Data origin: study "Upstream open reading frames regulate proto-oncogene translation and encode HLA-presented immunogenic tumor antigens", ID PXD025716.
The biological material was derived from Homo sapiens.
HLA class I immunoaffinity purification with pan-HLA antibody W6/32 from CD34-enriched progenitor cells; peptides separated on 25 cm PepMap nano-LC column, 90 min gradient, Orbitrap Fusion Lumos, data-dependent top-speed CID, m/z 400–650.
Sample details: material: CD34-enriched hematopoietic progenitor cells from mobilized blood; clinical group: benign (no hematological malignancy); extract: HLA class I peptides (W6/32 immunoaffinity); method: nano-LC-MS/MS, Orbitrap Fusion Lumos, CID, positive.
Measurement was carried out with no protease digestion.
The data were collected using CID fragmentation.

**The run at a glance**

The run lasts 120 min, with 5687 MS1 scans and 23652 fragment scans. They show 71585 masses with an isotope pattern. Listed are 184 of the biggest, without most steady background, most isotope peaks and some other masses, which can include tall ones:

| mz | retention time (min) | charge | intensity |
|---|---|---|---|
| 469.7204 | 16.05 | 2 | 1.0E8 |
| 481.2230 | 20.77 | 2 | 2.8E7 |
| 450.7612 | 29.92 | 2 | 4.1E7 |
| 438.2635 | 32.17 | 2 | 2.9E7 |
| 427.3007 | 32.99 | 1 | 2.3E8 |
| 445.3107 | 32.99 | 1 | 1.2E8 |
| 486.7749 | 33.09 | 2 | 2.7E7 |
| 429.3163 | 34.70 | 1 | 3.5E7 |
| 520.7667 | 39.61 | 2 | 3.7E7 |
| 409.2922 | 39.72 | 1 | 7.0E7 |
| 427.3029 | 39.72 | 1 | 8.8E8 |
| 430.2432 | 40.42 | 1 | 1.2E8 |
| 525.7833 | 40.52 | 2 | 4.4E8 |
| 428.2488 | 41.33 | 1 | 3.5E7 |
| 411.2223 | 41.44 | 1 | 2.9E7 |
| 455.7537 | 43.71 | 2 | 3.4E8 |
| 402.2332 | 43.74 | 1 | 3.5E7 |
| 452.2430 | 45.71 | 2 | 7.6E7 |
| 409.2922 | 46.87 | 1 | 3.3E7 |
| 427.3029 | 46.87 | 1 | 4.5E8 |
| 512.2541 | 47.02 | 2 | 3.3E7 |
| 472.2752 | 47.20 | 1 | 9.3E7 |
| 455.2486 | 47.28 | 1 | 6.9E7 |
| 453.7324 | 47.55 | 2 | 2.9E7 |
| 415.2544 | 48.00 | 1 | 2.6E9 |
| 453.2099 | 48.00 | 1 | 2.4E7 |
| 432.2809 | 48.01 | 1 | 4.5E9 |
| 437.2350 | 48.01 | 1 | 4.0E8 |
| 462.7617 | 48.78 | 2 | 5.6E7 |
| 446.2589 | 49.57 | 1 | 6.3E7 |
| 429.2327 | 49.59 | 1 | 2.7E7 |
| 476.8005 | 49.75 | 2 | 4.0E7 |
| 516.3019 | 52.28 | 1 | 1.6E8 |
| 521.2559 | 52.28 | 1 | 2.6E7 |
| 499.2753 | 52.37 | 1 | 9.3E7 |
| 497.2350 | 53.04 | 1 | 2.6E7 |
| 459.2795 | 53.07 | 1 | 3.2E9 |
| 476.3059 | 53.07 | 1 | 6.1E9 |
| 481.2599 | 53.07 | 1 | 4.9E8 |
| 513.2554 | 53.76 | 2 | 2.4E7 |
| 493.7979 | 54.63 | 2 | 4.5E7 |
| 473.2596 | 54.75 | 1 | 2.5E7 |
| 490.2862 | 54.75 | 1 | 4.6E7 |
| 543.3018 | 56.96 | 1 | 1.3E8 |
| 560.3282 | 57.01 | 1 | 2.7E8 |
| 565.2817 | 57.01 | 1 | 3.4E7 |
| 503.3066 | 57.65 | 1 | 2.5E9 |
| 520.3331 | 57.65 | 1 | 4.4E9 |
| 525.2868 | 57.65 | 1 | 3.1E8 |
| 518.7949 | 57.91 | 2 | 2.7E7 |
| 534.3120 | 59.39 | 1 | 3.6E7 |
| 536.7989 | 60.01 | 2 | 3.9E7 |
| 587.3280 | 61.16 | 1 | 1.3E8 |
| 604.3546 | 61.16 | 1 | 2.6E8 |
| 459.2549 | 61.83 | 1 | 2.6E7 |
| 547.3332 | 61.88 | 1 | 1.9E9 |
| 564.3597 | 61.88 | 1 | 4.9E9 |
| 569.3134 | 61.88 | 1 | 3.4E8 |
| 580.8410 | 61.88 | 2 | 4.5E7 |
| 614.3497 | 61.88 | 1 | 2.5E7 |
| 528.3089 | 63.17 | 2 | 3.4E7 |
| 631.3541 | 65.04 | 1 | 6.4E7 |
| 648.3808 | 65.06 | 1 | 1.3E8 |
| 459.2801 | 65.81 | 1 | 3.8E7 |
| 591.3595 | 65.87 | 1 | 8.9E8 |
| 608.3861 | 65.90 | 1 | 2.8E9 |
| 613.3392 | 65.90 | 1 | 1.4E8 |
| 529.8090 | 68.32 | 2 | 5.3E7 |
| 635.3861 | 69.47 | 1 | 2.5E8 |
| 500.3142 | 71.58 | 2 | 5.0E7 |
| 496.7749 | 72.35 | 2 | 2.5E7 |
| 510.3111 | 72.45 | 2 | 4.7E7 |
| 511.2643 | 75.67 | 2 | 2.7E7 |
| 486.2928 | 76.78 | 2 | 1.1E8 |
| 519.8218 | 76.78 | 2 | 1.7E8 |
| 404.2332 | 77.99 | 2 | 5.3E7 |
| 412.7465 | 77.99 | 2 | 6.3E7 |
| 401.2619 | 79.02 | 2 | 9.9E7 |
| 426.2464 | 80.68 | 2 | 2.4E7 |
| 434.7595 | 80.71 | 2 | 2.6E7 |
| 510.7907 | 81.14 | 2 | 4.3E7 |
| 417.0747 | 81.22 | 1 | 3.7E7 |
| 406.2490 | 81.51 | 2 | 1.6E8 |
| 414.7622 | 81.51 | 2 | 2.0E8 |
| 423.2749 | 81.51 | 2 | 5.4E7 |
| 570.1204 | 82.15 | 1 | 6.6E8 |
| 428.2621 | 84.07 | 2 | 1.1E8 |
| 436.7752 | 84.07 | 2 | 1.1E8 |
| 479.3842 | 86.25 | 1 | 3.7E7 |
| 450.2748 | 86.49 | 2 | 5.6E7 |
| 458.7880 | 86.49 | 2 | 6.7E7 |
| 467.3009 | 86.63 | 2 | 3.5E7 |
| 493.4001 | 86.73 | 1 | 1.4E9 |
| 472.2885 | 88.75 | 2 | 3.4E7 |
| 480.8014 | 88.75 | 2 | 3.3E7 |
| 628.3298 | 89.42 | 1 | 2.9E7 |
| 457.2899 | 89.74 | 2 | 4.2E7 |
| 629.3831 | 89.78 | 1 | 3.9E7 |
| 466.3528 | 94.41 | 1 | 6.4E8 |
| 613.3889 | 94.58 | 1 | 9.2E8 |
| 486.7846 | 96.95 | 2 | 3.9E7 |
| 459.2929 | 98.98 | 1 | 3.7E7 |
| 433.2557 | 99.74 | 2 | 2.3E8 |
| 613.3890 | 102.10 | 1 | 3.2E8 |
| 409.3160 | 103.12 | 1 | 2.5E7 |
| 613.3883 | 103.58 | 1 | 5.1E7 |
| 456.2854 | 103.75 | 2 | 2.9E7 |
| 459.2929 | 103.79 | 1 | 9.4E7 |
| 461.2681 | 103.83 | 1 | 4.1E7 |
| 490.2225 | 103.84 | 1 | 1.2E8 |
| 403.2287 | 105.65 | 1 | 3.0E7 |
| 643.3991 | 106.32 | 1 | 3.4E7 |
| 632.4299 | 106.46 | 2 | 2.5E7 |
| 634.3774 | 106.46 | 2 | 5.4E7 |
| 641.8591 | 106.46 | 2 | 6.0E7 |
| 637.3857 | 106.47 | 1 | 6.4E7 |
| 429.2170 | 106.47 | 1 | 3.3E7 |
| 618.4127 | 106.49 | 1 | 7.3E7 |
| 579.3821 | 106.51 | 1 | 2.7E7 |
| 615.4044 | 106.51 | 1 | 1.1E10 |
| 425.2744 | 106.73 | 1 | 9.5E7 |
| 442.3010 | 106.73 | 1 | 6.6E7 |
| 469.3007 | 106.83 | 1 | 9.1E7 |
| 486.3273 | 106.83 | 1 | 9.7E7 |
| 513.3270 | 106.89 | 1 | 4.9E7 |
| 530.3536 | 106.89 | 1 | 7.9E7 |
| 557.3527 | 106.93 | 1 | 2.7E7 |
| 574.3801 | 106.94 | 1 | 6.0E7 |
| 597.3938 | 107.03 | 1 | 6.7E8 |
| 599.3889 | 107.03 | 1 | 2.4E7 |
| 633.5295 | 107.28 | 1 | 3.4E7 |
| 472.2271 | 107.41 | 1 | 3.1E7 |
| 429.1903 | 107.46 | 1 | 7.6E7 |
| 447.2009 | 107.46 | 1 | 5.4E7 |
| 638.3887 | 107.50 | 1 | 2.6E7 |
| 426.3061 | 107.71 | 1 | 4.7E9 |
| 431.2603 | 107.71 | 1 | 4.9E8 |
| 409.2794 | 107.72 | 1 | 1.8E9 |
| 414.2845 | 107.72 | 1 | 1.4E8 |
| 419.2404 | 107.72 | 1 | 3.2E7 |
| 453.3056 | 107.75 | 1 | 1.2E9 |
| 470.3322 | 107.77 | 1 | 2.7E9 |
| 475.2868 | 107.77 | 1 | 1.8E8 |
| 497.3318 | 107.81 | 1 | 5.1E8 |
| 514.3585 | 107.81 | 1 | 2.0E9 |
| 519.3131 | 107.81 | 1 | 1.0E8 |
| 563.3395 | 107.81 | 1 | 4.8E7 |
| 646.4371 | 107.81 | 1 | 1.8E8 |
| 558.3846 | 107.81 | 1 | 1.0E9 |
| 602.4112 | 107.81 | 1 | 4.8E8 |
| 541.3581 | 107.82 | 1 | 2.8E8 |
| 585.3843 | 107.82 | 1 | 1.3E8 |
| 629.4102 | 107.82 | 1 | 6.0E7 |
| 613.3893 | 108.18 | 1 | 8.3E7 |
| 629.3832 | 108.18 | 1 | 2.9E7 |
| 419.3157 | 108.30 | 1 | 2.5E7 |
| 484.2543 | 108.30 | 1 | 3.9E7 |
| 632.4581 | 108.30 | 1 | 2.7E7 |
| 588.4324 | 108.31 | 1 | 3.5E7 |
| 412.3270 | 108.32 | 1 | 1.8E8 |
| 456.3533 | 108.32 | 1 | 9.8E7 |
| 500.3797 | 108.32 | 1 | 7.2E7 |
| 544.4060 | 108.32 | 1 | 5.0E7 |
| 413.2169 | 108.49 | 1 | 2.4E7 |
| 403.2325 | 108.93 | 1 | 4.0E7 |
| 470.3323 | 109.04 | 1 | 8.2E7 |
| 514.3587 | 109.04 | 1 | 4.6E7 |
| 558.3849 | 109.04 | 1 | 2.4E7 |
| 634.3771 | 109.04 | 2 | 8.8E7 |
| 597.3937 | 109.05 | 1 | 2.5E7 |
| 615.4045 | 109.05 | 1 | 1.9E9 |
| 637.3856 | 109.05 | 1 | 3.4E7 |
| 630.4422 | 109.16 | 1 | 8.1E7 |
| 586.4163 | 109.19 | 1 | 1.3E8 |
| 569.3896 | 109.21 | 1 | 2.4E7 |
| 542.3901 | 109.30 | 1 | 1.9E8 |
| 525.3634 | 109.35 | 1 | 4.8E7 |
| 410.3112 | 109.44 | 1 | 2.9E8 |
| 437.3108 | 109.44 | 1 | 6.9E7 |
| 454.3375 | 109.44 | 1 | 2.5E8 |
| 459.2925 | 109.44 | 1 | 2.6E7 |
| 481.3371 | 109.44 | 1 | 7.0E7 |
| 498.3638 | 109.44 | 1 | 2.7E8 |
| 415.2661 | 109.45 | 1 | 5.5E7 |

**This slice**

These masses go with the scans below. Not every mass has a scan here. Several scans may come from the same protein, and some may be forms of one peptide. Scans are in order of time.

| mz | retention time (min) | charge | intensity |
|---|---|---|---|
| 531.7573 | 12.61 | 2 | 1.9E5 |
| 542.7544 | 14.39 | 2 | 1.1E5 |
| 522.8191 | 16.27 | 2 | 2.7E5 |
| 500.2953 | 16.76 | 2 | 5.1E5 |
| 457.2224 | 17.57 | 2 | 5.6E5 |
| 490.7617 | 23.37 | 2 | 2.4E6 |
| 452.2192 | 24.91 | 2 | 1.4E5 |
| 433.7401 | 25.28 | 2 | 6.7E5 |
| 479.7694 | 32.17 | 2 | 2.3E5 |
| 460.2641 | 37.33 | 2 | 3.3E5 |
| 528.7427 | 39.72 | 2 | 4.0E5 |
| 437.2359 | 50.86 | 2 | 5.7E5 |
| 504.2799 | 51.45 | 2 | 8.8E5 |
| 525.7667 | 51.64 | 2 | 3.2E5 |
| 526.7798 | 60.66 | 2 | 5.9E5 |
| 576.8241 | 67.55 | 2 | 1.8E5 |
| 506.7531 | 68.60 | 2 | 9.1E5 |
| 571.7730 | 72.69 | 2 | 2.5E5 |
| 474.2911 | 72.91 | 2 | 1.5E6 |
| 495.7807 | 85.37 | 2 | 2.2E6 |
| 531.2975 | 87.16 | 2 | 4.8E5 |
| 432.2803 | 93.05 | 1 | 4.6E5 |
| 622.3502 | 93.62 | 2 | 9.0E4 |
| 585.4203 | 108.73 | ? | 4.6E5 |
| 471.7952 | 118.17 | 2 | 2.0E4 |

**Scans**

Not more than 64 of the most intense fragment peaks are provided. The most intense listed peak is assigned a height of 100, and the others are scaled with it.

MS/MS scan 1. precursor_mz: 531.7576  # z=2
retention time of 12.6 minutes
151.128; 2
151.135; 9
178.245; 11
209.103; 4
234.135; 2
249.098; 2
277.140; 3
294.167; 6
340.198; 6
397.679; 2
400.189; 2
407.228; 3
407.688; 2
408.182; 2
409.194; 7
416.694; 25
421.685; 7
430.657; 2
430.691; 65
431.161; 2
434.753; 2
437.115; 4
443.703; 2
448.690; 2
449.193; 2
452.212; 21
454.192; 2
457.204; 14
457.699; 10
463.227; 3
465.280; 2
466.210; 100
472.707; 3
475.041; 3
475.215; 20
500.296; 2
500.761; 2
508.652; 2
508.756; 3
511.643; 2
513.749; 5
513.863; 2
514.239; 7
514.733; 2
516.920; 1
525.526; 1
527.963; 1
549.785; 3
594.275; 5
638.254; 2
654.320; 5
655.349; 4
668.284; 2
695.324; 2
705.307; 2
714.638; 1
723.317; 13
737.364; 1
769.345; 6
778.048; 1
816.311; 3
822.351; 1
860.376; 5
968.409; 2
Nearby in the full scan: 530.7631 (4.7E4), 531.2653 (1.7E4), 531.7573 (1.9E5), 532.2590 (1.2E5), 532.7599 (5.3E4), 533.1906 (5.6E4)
Likeliest peptide: HRDGQEHAL - very strong
From: Disintegrin and metalloproteinase domain-containing protein 28 (ADAM28, Q9UKQ2)
Interpreted peaks: 340.20 [y3+ +HAL], 654.32 [y6+ +GQE], 769.35 [y7+ +D], 463.23 [y8++ +R], 294.17 [b2+ +HR], 409.19 [b3+ +D], 594.28 [b5+ +GQ], 723.32 [b6+ +E], 860.38 [b7+ +H], 430.69 [b7++], 277.14 [b2-NH3+], 449.19 [b4-NH3+], 705.31 [b6-H2O+], 421.69 [b7-H2O++], 457.20 [b8-H2O++], 457.70 [b8-NH3++], 695.32 [a6+], 209.10 [int HA]

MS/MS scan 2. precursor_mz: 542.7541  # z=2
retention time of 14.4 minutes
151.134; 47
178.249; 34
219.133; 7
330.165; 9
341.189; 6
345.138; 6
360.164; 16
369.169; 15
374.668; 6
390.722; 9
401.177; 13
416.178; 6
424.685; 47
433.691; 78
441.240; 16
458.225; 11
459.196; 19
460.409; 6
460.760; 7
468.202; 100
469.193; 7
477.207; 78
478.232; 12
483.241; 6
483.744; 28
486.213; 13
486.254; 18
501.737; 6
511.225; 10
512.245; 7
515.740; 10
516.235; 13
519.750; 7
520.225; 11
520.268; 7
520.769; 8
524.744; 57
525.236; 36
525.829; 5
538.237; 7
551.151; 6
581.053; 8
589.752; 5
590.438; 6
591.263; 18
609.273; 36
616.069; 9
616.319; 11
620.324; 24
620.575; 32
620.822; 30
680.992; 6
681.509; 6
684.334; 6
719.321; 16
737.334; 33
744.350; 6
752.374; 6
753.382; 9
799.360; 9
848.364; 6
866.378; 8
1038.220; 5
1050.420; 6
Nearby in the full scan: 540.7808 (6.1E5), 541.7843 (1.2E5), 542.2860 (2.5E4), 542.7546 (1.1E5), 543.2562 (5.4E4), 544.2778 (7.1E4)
Likeliest peptide: ERDHAQESL - very strong
From: DNA-dependent metalloprotease SPRTN (SPRTN, Q9H040)
Interpreted peaks: 219.13 [y2+ +SL], 684.33 [y6+], 799.36 [y7+ +D], 478.23 [y8++ +R], 401.18 [b3+ +ERD], 538.24 [b4+ +H], 609.27 [b5+ +A], 737.33 [b6+ +Q], 369.17 [b6++], 866.38 [b7+ +E], 433.69 [b7++], 477.21 [b8++ +S], 330.17 [y3-H2O+], 458.23 [y4-H2O+], 520.23 [b4-H2O+], 591.26 [b5-H2O+], 719.32 [b6-H2O+], 360.16 [b6-H2O++], 848.36 [b7-H2O+], 424.69 [b7-H2O++], 468.20 [b8-H2O++], 345.14 [int QES], 416.18 [int AQES]

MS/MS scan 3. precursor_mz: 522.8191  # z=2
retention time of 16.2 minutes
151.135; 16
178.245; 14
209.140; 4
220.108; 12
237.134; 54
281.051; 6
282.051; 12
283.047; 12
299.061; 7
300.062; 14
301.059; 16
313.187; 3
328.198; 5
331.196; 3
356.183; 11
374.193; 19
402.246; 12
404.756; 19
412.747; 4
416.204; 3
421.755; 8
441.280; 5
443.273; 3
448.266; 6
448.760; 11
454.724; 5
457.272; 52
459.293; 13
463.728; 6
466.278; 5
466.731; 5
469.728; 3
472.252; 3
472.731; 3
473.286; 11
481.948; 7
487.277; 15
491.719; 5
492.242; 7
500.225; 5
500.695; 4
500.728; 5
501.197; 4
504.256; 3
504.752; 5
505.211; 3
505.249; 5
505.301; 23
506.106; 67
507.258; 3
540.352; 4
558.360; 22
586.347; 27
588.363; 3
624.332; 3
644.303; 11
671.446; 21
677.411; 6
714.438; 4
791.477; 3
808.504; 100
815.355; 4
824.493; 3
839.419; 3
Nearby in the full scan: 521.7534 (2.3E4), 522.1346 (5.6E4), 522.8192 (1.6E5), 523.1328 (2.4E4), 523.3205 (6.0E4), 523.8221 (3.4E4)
Likeliest peptide: VHHIVKQAL - very strong
From: SUN domain-containing protein 2 (SUN2, Q9UH99)
Interpreted peaks: 331.20 [y3+ +QAL], 459.29 [y4+ +K], 558.36 [y5+ +V], 671.45 [y6+ +I], 808.50 [y7+ +H], 404.76 [y7++], 473.29 [y8++ +H], 237.13 [b2+ +VH], 374.19 [b3+ +H], 487.28 [b4+ +I], 586.35 [b5+ +V], 714.44 [b6+ +K], 421.76 [b7++ +Q], 457.27 [b8++ +A], 313.19 [y3-H2O+], 441.28 [y4-H2O+], 791.48 [y7-NH3+], 356.18 [b3-H2O+], 824.49 [b7-H2O+], 412.75 [b7-H2O++], 448.27 [b8-H2O++], 448.76 [b8-NH3++], 209.14 [a2+], 328.20 [int KQA]

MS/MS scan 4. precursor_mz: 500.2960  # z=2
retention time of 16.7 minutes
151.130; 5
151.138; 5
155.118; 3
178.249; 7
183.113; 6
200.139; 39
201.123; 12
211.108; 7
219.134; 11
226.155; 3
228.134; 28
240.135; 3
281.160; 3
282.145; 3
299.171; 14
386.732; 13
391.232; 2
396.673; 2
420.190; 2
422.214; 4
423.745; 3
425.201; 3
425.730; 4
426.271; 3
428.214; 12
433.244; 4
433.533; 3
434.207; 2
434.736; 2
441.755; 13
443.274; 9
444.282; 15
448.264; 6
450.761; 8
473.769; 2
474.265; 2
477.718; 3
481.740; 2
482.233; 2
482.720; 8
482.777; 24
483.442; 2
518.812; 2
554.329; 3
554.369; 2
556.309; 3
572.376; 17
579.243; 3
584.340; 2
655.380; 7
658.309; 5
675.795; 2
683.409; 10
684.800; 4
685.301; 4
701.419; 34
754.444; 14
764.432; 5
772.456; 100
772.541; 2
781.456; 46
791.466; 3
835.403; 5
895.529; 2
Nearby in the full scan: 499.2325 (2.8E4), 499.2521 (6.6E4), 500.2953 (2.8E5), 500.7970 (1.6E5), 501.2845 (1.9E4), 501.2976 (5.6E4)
Likeliest peptide: NLAEKPKTV - very strong
From: Proteasome adapter and scaffold protein ECM29 (ECPAS, Q5VYK3)
Interpreted peaks: 219.13 [y2+ +TV], 444.28 [y4+ +PK], 572.38 [y5+ +K], 701.42 [y6+ +E], 772.46 [y7+ +A], 386.73 [y7++], 443.27 [y8++ +L], 228.13 [b2+ +NL], 299.17 [b3+ +A], 428.21 [b4+ +E], 556.31 [b5+ +K], 781.46 [b7+ +PK], 391.23 [b7++], 441.76 [b8++ +T], 201.12 [y2-H2O+], 426.27 [y4-H2O+], 554.37 [y5-H2O+], 683.41 [y6-H2O+], 754.44 [y7-H2O+], 211.11 [b2-NH3+], 281.16 [b3-H2O+], 282.15 [b3-NH3+], 764.43 [b7-NH3+], 433.24 [b8-NH3++], 200.14 [a2+], 226.16 [int KP]

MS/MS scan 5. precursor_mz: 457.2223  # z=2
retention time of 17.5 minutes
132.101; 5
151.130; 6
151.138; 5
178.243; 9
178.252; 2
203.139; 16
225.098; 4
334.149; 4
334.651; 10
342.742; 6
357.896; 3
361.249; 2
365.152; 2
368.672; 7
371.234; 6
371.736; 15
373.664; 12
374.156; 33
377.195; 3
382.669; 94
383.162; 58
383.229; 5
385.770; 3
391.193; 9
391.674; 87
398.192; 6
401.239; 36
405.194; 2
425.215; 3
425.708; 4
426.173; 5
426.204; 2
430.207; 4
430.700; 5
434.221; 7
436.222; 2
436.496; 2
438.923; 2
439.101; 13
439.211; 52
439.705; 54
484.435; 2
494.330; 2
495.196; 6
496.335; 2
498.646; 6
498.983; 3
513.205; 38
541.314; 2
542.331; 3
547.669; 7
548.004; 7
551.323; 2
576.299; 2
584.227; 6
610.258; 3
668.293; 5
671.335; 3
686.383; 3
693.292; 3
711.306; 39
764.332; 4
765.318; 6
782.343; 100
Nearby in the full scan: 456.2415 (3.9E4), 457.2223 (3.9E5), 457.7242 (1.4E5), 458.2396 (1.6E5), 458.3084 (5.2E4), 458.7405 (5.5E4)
Likeliest peptide: SHSNSPTAL - very strong
From: Runt-related transcription factor 3 (RUNX3, Q13761)
Interpreted peaks: 132.10 [y1+ +L], 203.14 [y2+ +A], 401.24 [y4+ +PT], 225.10 [b2+ +SH], 426.17 [b4+ +SN], 513.21 [b5+ +S], 610.26 [b6+ +P], 711.31 [b7+ +T], 782.34 [b8+ +A], 391.67 [b8++], 383.23 [y4-H2O+], 671.34 [y7-H2O+], 405.19 [y8-NH3++], 495.20 [b5-H2O+], 693.29 [b7-H2O+], 764.33 [b8-H2O+], 765.32 [b8-NH3+], 382.67 [b8-H2O++], 383.16 [b8-NH3++]

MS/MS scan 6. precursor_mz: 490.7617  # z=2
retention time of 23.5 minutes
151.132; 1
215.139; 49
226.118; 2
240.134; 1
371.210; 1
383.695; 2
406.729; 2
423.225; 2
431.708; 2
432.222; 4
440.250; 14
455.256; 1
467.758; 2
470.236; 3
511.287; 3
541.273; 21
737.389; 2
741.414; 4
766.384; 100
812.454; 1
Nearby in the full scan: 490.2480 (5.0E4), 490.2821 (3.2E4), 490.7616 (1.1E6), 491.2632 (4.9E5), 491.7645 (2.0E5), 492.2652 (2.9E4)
Likeliest peptide: RSPEAPQPV - very strong
From: Hematopoietic lineage cell-specific protein (HCLS1, P14317)
Interpreted peaks: 215.14 [y2+ +PV], 440.25 [y4+ +PQ], 511.29 [y5+ +A], 737.39 [y7+ +PE], 470.24 [b4+], 541.27 [b5+ +A], 766.38 [b7+ +PQ], 383.70 [b7++], 432.22 [b8++ +P], 423.23 [y4-NH3+], 226.12 [int PQ]

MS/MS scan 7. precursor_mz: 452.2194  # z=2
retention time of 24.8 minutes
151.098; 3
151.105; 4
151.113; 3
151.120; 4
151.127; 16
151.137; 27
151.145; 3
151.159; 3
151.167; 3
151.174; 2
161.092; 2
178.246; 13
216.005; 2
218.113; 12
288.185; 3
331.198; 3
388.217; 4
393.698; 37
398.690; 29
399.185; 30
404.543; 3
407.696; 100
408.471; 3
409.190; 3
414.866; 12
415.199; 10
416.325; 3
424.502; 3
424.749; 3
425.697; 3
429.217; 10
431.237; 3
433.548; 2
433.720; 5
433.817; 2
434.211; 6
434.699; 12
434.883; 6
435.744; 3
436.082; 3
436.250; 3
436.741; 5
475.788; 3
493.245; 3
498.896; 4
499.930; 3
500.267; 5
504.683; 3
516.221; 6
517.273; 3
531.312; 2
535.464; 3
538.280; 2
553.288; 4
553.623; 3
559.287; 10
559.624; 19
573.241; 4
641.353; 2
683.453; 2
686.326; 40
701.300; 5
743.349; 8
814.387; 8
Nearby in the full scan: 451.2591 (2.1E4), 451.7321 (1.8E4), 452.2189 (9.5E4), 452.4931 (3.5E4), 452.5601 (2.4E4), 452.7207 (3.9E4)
Likeliest peptide: THNYGIGAA - very strong
From: NADH dehydrogenase [ubiquinone] 1 alpha subcomplex subunit 11 (NDUFA11, Q86Y39)
Interpreted peaks: 161.09 [y2+ +AA], 218.11 [y3+ +G], 331.20 [y4+ +I], 388.22 [y5+ +G], 516.22 [b4+], 573.24 [b5+ +G], 686.33 [b6+ +I], 743.35 [b7+ +G], 814.39 [b8+ +A], 407.70 [b8++], 398.69 [b8-H2O++], 399.19 [b8-NH3++]

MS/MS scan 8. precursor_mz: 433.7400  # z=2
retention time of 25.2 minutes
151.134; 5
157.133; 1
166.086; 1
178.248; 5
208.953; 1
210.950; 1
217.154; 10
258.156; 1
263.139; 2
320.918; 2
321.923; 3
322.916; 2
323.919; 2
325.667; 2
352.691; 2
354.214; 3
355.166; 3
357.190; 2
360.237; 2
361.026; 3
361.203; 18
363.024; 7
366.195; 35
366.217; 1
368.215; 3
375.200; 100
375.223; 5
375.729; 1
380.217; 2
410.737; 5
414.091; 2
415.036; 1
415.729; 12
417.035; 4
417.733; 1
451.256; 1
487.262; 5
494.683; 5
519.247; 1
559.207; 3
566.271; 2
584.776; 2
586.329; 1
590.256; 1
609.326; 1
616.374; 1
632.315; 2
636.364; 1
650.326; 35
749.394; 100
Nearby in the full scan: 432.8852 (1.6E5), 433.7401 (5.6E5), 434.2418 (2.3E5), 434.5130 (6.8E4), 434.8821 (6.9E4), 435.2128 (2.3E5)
Likeliest peptide: TRGTAYVV - very strong
From: Splicing factor 3B subunit 6 (SF3B6, Q9Y3B4)
Interpreted peaks: 217.15 [y2+ +VV], 380.22 [y3+ +Y], 451.26 [y4+ +A], 609.33 [y6+ +GT], 258.16 [b2+ +TR], 487.26 [b5+ +GTA], 650.33 [b6+ +Y], 325.67 [b6++], 749.39 [b7+ +V], 375.20 [b7++], 632.32 [b6-H2O+], 366.20 [b7-H2O++], 263.14 [int YV]

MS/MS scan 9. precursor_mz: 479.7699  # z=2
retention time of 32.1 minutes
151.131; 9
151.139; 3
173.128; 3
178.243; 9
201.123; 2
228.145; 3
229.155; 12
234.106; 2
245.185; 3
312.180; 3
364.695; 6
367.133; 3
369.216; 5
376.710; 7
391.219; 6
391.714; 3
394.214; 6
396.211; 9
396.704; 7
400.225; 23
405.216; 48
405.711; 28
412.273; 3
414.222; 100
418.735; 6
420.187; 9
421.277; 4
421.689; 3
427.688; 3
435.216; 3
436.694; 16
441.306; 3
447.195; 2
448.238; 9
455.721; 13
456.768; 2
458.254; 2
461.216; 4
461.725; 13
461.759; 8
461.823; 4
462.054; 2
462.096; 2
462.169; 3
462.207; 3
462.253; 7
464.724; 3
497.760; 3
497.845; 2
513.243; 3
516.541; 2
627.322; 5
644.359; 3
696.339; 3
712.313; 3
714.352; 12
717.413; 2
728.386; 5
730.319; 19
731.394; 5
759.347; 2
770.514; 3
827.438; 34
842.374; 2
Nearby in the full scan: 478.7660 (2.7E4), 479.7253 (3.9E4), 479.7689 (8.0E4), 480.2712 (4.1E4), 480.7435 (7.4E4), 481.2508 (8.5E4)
Likeliest peptide: ARSPTNSLL - very strong
From: Protein Tob2 (TOB2, Q14106)
Interpreted peaks: 245.19 [y2+ +LL], 644.36 [y6+], 731.39 [y7+ +S], 228.15 [b2+ +AR], 627.32 [b6+], 714.35 [b7+ +S], 827.44 [b8+ +L], 414.22 [b8++], 696.34 [b7-H2O+], 405.22 [b8-H2O++], 405.71 [b8-NH3++], 173.13 [int SL-CO], 201.12 [int SL]

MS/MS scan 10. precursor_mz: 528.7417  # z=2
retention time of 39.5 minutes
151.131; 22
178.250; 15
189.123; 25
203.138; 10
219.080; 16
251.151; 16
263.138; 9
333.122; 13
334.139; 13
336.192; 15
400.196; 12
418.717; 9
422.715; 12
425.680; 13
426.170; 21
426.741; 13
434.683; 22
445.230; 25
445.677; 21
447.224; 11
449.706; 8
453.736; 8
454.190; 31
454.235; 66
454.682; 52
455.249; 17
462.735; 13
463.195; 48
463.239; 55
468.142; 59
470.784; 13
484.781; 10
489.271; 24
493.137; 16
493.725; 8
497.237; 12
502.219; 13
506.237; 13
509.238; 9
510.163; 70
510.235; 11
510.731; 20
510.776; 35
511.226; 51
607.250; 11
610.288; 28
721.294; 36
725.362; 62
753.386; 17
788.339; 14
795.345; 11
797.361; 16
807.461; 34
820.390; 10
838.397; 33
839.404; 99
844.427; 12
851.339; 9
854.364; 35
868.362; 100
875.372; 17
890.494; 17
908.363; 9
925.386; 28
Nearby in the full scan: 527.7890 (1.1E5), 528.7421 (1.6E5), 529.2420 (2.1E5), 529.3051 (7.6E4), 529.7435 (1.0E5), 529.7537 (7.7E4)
Likeliest peptide: TRM[+15.9949]DSNFGL - very strong
From: Histone-lysine N-methyltransferase SUV39H1 (SUV39H1, O43463)
Interpreted peaks: 189.12 [y2+ +GL], 336.19 [y3+ +F], 607.25 [b5+], 721.29 [b6+ +N], 868.36 [b7+ +F], 434.68 [b7++], 925.39 [b8+ +G], 463.20 [b8++], 851.34 [b7-NH3+], 425.68 [b7-H2O++], 426.17 [b7-NH3++], 908.36 [b8-NH3+], 454.19 [b8-H2O++], 454.68 [b8-NH3++]
Probably co-isolated: AM[+15.9949]NPVEHPF (2+), giving 219.08 [b2+], 263.14 [y2+], 333.12 [b3+], 400.20 [y3+], 725.36 [y6+], 795.35 [b7+], 839.40 [y7+]

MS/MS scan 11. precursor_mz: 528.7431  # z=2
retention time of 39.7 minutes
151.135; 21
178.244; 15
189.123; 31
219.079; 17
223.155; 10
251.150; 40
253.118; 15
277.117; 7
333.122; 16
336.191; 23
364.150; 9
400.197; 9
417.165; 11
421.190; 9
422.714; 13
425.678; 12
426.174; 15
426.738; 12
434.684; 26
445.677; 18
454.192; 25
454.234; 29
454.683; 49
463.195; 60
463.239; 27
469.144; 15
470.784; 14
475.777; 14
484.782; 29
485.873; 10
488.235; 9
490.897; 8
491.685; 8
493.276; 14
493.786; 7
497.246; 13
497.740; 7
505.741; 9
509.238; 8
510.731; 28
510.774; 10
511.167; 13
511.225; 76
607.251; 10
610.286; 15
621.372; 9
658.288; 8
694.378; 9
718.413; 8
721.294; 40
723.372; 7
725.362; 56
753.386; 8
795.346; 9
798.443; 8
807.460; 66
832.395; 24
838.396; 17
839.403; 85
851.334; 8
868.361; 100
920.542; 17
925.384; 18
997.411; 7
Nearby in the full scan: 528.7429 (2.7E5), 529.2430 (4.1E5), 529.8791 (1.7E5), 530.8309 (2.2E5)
Same precursor as scan 10 and at about the same time. Recurring here: scan 10's b5+, b6+, b7+, b7++, b8+, b8++, y2+ and y3+.
Likeliest peptide: TRM[+15.9949]DSNFGL - very strong
From: Histone-lysine N-methyltransferase SUV39H1 (SUV39H1, O43463)
Interpreted peaks: 189.12 [y2+ +GL], 336.19 [y3+ +F], 607.25 [b5+], 721.29 [b6+ +N], 868.36 [b7+ +F], 434.68 [b7++], 925.38 [b8+ +G], 463.20 [b8++], 851.33 [b7-NH3+], 425.68 [b7-H2O++], 426.17 [b7-NH3++], 454.19 [b8-H2O++], 454.68 [b8-NH3++]
Probably co-isolated: AM[+15.9949]NPVEHPF (2+), giving 219.08 [b2+], 333.12 [b3+], 400.20 [y3+], 658.29 [b6+], 725.36 [y6+], 795.35 [b7+], 839.40 [y7+]

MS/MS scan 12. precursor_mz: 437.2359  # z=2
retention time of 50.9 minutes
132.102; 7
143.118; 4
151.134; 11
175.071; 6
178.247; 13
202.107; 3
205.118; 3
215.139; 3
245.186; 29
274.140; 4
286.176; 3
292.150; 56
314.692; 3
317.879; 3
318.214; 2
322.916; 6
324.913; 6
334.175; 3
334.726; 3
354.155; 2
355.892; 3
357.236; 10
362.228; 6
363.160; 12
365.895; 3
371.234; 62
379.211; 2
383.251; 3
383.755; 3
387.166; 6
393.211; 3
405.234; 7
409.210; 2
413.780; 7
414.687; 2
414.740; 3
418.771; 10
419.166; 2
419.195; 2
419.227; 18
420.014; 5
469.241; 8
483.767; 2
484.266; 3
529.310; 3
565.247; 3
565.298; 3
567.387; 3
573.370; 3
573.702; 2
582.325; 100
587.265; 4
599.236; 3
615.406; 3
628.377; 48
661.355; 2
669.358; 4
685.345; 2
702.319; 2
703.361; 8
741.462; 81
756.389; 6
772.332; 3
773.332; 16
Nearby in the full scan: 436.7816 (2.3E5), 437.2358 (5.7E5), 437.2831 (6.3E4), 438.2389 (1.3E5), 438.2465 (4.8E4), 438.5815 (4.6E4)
Likeliest peptide: GLPSNISSV - very strong
From: WAS protein family homolog 2 (WASH2P, Q6VEQ5) (or a close relative)
Interpreted peaks: 205.12 [y2+ +SV], 292.15 [y3+ +S], 405.23 [y4+ +I], 703.36 [y7+ +PSN], 469.24 [b5+], 582.33 [b6+ +I], 669.36 [b7+ +S], 756.39 [b8+ +S], 274.14 [y3-H2O+], 685.35 [y7-H2O+], 565.30 [b6-NH3+], 143.12 [a2+]
Probably co-isolated: TRISAVLL (2+), giving 132.10 [y1+], 245.19 [y2+], 529.31 [b5+], 615.41 [y6+], 628.38 [b6+], 741.46 [b7+]

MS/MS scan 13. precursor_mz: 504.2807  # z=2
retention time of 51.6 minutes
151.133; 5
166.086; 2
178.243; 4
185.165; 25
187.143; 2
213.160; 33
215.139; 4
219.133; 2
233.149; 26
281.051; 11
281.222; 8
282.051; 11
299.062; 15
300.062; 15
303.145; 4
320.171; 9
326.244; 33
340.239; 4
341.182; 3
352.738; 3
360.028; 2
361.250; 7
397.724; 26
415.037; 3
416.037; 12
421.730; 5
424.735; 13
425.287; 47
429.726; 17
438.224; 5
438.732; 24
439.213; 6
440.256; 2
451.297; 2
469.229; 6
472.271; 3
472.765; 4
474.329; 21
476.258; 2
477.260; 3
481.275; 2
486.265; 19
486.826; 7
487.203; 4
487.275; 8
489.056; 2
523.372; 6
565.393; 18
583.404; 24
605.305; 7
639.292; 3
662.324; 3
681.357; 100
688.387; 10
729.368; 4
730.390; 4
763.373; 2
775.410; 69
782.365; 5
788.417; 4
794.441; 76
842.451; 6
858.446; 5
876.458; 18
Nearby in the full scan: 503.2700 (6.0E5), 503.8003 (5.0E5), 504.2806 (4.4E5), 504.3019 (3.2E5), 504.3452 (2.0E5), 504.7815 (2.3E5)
Likeliest peptide: YRVGEGITL - very strong
From: Histone-lysine N-methyltransferase SUV39H1 (SUV39H1, O43463)
Interpreted peaks: 233.15 [y2+ +TL], 688.39 [y7+], 320.17 [b2+ +YR], 476.26 [b4+ +VG], 605.31 [b5+ +E], 662.32 [b6+ +G], 775.41 [b7+ +I], 876.46 [b8+ +T], 438.73 [b8++], 215.14 [y2-H2O+], 303.15 [b2-NH3+], 858.45 [b8-H2O+], 429.73 [b8-H2O++]

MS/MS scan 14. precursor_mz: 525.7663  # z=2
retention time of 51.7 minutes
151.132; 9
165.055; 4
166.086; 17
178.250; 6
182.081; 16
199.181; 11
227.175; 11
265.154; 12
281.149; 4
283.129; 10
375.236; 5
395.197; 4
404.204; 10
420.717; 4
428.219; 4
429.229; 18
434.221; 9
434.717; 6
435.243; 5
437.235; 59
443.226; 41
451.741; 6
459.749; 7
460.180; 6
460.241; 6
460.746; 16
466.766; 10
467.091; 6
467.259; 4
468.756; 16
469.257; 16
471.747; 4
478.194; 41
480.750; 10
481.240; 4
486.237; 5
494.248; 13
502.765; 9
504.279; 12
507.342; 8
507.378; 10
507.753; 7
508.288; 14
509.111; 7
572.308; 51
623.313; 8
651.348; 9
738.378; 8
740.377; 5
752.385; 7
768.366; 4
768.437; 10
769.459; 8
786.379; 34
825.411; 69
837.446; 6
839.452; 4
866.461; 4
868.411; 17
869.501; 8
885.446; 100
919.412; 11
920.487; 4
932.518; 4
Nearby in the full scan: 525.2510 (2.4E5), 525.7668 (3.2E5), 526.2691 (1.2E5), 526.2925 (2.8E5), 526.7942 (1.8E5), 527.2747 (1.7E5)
Likeliest peptide: PLSHSTYVF - strong
From: Ectonucleoside triphosphate diphosphohydrolase 1 (ENTPD1, P49961)
Interpreted peaks: 166.09 [y1+ +F], 265.15 [y2+ +V], 428.22 [y3+ +Y], 623.31 [b6+], 786.38 [b7+ +Y], 885.45 [b8+ +V], 443.23 [b8++], 768.37 [b7-H2O+], 434.22 [b8-H2O++]
Probably co-isolated: ILSSFESRL (2+), giving 227.18 [b2+], 375.24 [y3+], 504.28 [y4+], 651.35 [y5+], 738.38 [y6+], 825.41 [y7+], 920.49 [b8+]

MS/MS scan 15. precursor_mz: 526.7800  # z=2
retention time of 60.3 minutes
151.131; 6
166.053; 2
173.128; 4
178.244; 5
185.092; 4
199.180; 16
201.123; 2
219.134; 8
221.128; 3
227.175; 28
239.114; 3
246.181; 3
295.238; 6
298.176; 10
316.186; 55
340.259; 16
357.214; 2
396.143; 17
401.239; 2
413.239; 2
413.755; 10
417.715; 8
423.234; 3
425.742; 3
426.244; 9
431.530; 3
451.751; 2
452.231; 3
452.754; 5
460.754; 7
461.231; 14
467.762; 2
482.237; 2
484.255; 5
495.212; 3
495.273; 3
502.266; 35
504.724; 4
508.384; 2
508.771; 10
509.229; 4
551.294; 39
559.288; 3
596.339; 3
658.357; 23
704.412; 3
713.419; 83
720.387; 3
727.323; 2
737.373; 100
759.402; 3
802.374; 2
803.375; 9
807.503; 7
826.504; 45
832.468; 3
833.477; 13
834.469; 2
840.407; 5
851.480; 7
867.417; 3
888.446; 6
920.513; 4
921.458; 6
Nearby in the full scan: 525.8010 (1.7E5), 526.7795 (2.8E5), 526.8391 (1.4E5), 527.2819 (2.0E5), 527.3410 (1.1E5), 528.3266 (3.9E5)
Likeliest peptide: THALQWPSL - very strong
From: Histone-binding protein RBBP7 (RBBP7, Q16576)
Interpreted peaks: 219.13 [y2+ +SL], 316.19 [y3+ +P], 502.27 [y4+ +W], 239.11 [b2+ +TH], 423.23 [b4+ +AL], 551.29 [b5+ +Q], 737.37 [b6+ +W], 417.72 [b7++ +P], 921.46 [b8+ +S], 461.23 [b8++], 201.12 [y2-H2O+], 298.18 [y3-H2O+], 484.26 [y4-H2O+], 452.23 [b8-H2O++], 185.09 [int PS]
Probably co-isolated: IIIPEIQKV (2+), giving 227.18 [b2+], 246.18 [y2+], 340.26 [b3+], 713.42 [y6+], 807.50 [b7+], 826.50 [y7+]

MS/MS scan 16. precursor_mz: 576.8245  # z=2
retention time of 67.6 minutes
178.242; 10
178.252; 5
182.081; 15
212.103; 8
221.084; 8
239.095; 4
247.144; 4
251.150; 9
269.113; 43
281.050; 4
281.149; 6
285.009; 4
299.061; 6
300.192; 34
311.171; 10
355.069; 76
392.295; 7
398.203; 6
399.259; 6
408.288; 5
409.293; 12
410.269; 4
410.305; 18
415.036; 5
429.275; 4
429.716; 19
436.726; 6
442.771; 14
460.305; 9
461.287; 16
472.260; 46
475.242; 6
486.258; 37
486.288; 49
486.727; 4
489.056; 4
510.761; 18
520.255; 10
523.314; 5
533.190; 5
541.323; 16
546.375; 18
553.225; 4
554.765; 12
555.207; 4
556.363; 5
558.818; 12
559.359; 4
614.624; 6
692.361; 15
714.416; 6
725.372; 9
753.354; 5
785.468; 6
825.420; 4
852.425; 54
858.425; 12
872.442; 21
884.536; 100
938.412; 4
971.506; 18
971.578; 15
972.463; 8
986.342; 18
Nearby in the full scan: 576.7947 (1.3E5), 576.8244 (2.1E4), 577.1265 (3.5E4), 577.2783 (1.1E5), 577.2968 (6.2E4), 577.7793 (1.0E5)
Likeliest peptide: HLPLLPNVSY - very strong
From: Phosphatidate phosphatase LPIN1 (LPIN1, Q14693)
Interpreted peaks: 182.08 [y1+ +Y], 269.11 [y2+ +S], 692.36 [y6+], 251.15 [b2+ +HL], 461.29 [b4+ +PL], 785.47 [b7+ +LPN], 884.54 [b8+ +V], 442.77 [b8++], 486.29 [b9++ +S], 556.36 [b5-H2O+], 311.17 [int PNV], 398.20 [int PNVS]

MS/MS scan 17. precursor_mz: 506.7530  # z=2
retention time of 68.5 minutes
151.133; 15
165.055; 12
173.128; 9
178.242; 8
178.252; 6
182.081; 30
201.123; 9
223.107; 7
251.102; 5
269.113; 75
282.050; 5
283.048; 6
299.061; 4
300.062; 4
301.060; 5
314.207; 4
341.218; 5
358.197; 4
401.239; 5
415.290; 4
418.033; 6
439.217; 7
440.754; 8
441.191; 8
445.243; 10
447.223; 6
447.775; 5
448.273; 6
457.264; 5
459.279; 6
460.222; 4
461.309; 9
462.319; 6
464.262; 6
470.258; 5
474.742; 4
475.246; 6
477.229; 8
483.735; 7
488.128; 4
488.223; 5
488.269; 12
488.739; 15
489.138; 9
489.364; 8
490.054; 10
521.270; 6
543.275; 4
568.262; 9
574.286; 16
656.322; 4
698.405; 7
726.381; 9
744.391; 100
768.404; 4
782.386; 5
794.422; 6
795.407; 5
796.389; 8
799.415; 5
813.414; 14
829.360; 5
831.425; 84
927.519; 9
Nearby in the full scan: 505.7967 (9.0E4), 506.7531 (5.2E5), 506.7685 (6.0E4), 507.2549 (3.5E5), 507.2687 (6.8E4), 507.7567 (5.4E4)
Likeliest peptide: TPFVEGLSY - very strong
From: Protein Tob2 (TOB2, Q14106)
Interpreted peaks: 182.08 [y1+ +Y], 269.11 [y2+ +S], 439.22 [y4+ +GL], 568.26 [y5+ +E], 445.24 [b4+], 574.29 [b5+ +E], 744.39 [b7+ +GL], 831.43 [b8+ +S], 251.10 [y2-H2O+], 796.39 [y7-H2O+], 726.38 [b7-H2O+], 813.41 [b8-H2O+], 173.13 [int LS-CO], 201.12 [int LS]

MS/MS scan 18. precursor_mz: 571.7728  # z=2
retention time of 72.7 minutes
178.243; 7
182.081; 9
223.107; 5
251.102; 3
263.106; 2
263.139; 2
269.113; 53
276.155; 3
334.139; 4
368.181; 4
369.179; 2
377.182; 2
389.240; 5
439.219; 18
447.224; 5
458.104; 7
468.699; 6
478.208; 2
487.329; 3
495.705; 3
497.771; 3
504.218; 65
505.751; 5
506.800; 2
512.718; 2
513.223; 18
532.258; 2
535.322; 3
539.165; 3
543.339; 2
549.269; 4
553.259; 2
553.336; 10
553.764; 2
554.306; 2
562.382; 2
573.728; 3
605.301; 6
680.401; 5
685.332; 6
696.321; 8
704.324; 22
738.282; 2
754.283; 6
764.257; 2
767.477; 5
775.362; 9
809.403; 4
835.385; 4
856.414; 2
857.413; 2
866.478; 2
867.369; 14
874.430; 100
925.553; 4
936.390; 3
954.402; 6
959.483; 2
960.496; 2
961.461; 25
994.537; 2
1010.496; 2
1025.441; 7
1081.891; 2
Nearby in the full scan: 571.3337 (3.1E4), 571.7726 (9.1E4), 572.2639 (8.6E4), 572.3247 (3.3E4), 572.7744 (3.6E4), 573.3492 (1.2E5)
Likeliest peptide: DAFLEQAVSY - very strong
From: Phosphatidate phosphatase LPIN1 (LPIN1, Q14693)
Interpreted peaks: 182.08 [y1+ +Y], 269.11 [y2+ +S], 368.18 [y3+ +V], 439.22 [y4+ +A], 696.32 [y6+ +EQ], 809.40 [y7+ +L], 334.14 [b3+ +DAF], 447.22 [b4+ +L], 704.32 [b6+ +EQ], 775.36 [b7+ +A], 874.43 [b8+ +V], 961.46 [b9+ +S], 251.10 [y2-H2O+], 549.27 [y5-H2O+], 856.41 [b8-H2O+], 857.41 [b8-H2O+ isotope]

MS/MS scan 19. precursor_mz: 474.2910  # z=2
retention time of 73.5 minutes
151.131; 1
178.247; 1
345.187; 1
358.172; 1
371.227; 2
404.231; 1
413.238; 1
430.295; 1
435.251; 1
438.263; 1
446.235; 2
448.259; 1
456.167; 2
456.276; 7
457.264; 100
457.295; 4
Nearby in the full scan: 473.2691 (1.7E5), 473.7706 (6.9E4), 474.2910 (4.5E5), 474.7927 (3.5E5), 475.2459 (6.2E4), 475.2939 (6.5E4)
Likeliest peptide: unassigned

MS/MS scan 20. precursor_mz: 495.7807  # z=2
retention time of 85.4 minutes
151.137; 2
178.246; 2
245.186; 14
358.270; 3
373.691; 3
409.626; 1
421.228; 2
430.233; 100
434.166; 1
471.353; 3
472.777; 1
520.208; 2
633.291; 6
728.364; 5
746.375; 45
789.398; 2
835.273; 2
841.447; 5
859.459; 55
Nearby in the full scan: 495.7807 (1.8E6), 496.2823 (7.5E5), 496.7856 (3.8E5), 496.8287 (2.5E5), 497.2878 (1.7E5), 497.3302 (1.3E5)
Likeliest peptide: M[+15.9949]VDGTLLLL - moderate; MTAESILLL - very weak
From: HLA class I histocompatibility antigen, alpha chain E (HLA-E, P13747), if the peptide is right
Interpreted peaks, taking the likeliest candidate: 245.19 [y2+ +LL], 358.27 [y3+ +L], 471.35 [y4+ +L], 520.21 [b5+], 633.29 [b6+ +L], 746.38 [b7+ +L], 859.46 [b8+ +L], 728.36 [b7-H2O+], 841.45 [b8-H2O+]

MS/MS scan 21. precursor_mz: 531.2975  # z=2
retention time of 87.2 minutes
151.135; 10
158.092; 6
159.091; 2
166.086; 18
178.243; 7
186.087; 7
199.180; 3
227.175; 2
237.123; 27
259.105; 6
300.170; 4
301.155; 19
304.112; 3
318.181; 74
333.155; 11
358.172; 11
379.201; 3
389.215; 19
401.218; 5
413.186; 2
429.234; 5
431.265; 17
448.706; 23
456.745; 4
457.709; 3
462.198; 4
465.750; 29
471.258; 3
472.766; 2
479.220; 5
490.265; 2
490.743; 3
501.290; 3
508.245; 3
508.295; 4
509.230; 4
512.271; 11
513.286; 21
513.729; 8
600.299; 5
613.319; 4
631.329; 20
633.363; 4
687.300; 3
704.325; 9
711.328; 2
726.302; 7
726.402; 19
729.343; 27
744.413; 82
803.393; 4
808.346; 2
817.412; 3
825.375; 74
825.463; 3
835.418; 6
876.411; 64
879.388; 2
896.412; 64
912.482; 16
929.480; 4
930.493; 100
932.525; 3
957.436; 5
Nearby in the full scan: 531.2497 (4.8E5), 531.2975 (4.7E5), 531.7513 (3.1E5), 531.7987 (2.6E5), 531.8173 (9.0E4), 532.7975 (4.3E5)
Likeliest peptide: ILSDTTLWL - very strong
From: Pyridoxal-dependent decarboxylase domain-containing protein 1 (PDXDC1, Q6P996) (or a close relative)
Interpreted peaks: 318.18 [y2+ +WL], 431.27 [y3+ +L], 633.36 [y5+ +TT], 835.42 [y7+ +SD], 227.18 [b2+ +IL], 429.23 [b4+ +SD], 631.33 [b6+ +TT], 744.41 [b7+ +L], 930.49 [b8+ +W], 300.17 [y2-H2O+], 817.41 [y7-H2O+], 512.27 [b5-H2O+], 613.32 [b6-H2O+], 726.40 [b7-H2O+], 912.48 [b8-H2O+], 199.18 [a2+], 304.11 [int SDT], 401.22 [int TLW], 159.09 [imm. W]

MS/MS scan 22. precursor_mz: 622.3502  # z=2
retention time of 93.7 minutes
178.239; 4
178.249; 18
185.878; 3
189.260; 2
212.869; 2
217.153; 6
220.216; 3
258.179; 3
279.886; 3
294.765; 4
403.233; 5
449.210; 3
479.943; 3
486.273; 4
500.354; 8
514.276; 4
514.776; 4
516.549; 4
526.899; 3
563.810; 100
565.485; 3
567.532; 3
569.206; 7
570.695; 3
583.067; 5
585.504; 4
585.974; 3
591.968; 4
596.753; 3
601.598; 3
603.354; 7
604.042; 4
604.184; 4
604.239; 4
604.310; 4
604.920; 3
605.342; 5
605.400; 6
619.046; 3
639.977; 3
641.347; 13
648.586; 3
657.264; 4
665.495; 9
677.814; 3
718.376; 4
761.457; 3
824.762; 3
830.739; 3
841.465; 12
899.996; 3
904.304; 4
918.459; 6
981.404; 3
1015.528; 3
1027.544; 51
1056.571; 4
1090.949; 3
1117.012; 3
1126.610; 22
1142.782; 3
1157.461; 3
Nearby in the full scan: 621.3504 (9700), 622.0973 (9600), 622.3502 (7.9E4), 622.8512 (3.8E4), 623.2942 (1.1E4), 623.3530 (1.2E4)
Likeliest peptide: ILVEADSLWVV - very strong
From: Serine/threonine-protein kinase 38 (STK38, Q15208)
Interpreted peaks: 217.15 [y2+ +VV], 403.23 [y3+ +W], 603.35 [y5+ +SL], 718.38 [y6+ +D], 918.46 [y8+ +EA], 641.35 [b6+], 841.47 [b8+ +SL], 1027.54 [b9+ +W], 1126.61 [b10+ +V], 486.27 [int SLWV]

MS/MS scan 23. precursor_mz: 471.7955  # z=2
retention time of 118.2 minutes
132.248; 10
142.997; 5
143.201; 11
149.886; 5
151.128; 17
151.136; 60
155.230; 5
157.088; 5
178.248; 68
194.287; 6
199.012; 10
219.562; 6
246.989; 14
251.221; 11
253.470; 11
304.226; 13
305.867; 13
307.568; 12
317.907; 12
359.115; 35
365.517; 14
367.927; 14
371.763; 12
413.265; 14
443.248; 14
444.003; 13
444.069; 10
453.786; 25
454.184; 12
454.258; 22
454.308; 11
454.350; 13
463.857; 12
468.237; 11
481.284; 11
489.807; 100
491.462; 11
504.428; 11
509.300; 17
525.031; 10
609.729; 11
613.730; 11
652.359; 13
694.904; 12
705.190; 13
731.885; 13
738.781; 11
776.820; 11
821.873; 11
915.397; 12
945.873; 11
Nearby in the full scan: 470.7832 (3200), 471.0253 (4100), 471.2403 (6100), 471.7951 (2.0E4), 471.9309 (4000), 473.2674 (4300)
Likeliest peptide: unidentified

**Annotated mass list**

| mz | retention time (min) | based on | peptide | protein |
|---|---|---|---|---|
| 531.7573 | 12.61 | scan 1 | HRDGQEHAL | ADAM28 |
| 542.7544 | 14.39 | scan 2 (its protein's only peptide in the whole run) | ERDHAQESL | SPRTN (rests on one peptide) |
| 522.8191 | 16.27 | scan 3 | VHHIVKQAL | SUN2 |
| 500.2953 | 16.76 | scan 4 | NLAEKPKTV | ECPAS |
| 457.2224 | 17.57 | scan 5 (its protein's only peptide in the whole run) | SHSNSPTAL | RUNX3 (rests on one peptide) |
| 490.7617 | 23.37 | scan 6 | RSPEAPQPV | HCLS1 |
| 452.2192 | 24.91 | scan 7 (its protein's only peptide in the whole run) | THNYGIGAA | NDUFA11 (rests on one peptide) |
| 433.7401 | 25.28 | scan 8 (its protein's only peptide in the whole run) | TRGTAYVV | SF3B6 (rests on one peptide) |
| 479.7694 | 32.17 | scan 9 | ARSPTNSLL | TOB2 |
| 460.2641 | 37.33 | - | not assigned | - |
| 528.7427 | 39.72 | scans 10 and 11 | TRM[+15.9949]DSNFGL | SUV39H1 |
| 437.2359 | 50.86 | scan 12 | GLPSNISSV | WASH2P (or a close relative) |
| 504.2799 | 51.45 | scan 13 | YRVGEGITL | SUV39H1 |
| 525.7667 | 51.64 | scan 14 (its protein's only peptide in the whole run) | PLSHSTYVF | ENTPD1 (rests on one peptide) |
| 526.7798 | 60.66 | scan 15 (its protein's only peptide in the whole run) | THALQWPSL | RBBP7 (rests on one peptide) |
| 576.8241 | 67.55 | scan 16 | HLPLLPNVSY | LPIN1 |
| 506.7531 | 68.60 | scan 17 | TPFVEGLSY | TOB2 |
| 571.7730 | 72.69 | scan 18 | DAFLEQAVSY | LPIN1 |
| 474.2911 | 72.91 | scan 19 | not assigned | - |
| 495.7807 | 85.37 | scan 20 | M[+15.9949]VDGTLLLL (uncertain) | HLA-E, if the peptide is right |
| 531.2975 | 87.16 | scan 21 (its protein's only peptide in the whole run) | ILSDTTLWL | PDXDC1 (or a close relative) (rests on one peptide) |
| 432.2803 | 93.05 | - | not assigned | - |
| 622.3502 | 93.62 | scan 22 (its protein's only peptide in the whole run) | ILVEADSLWVV | STK38 (rests on one peptide) |
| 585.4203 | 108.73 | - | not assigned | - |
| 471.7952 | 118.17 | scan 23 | not assigned | - |

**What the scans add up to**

- Scans 9 and 17: 2 peptides of Protein Tob2 (TOB2, Q14106). These scans cover residues 220-228 and 317-325 of its 344 residues.
- Scans 10, 11 and 13: 2 peptides of Histone-lysine N-methyltransferase SUV39H1 (SUV39H1, O43463). These scans cover residues 166-174 and 377-385 of its 412 residues.
- Scans 16 and 18: 2 peptides of Phosphatidate phosphatase LPIN1 (LPIN1, Q14693). These scans cover residues 481-490 and 615-624 of its 890 residues.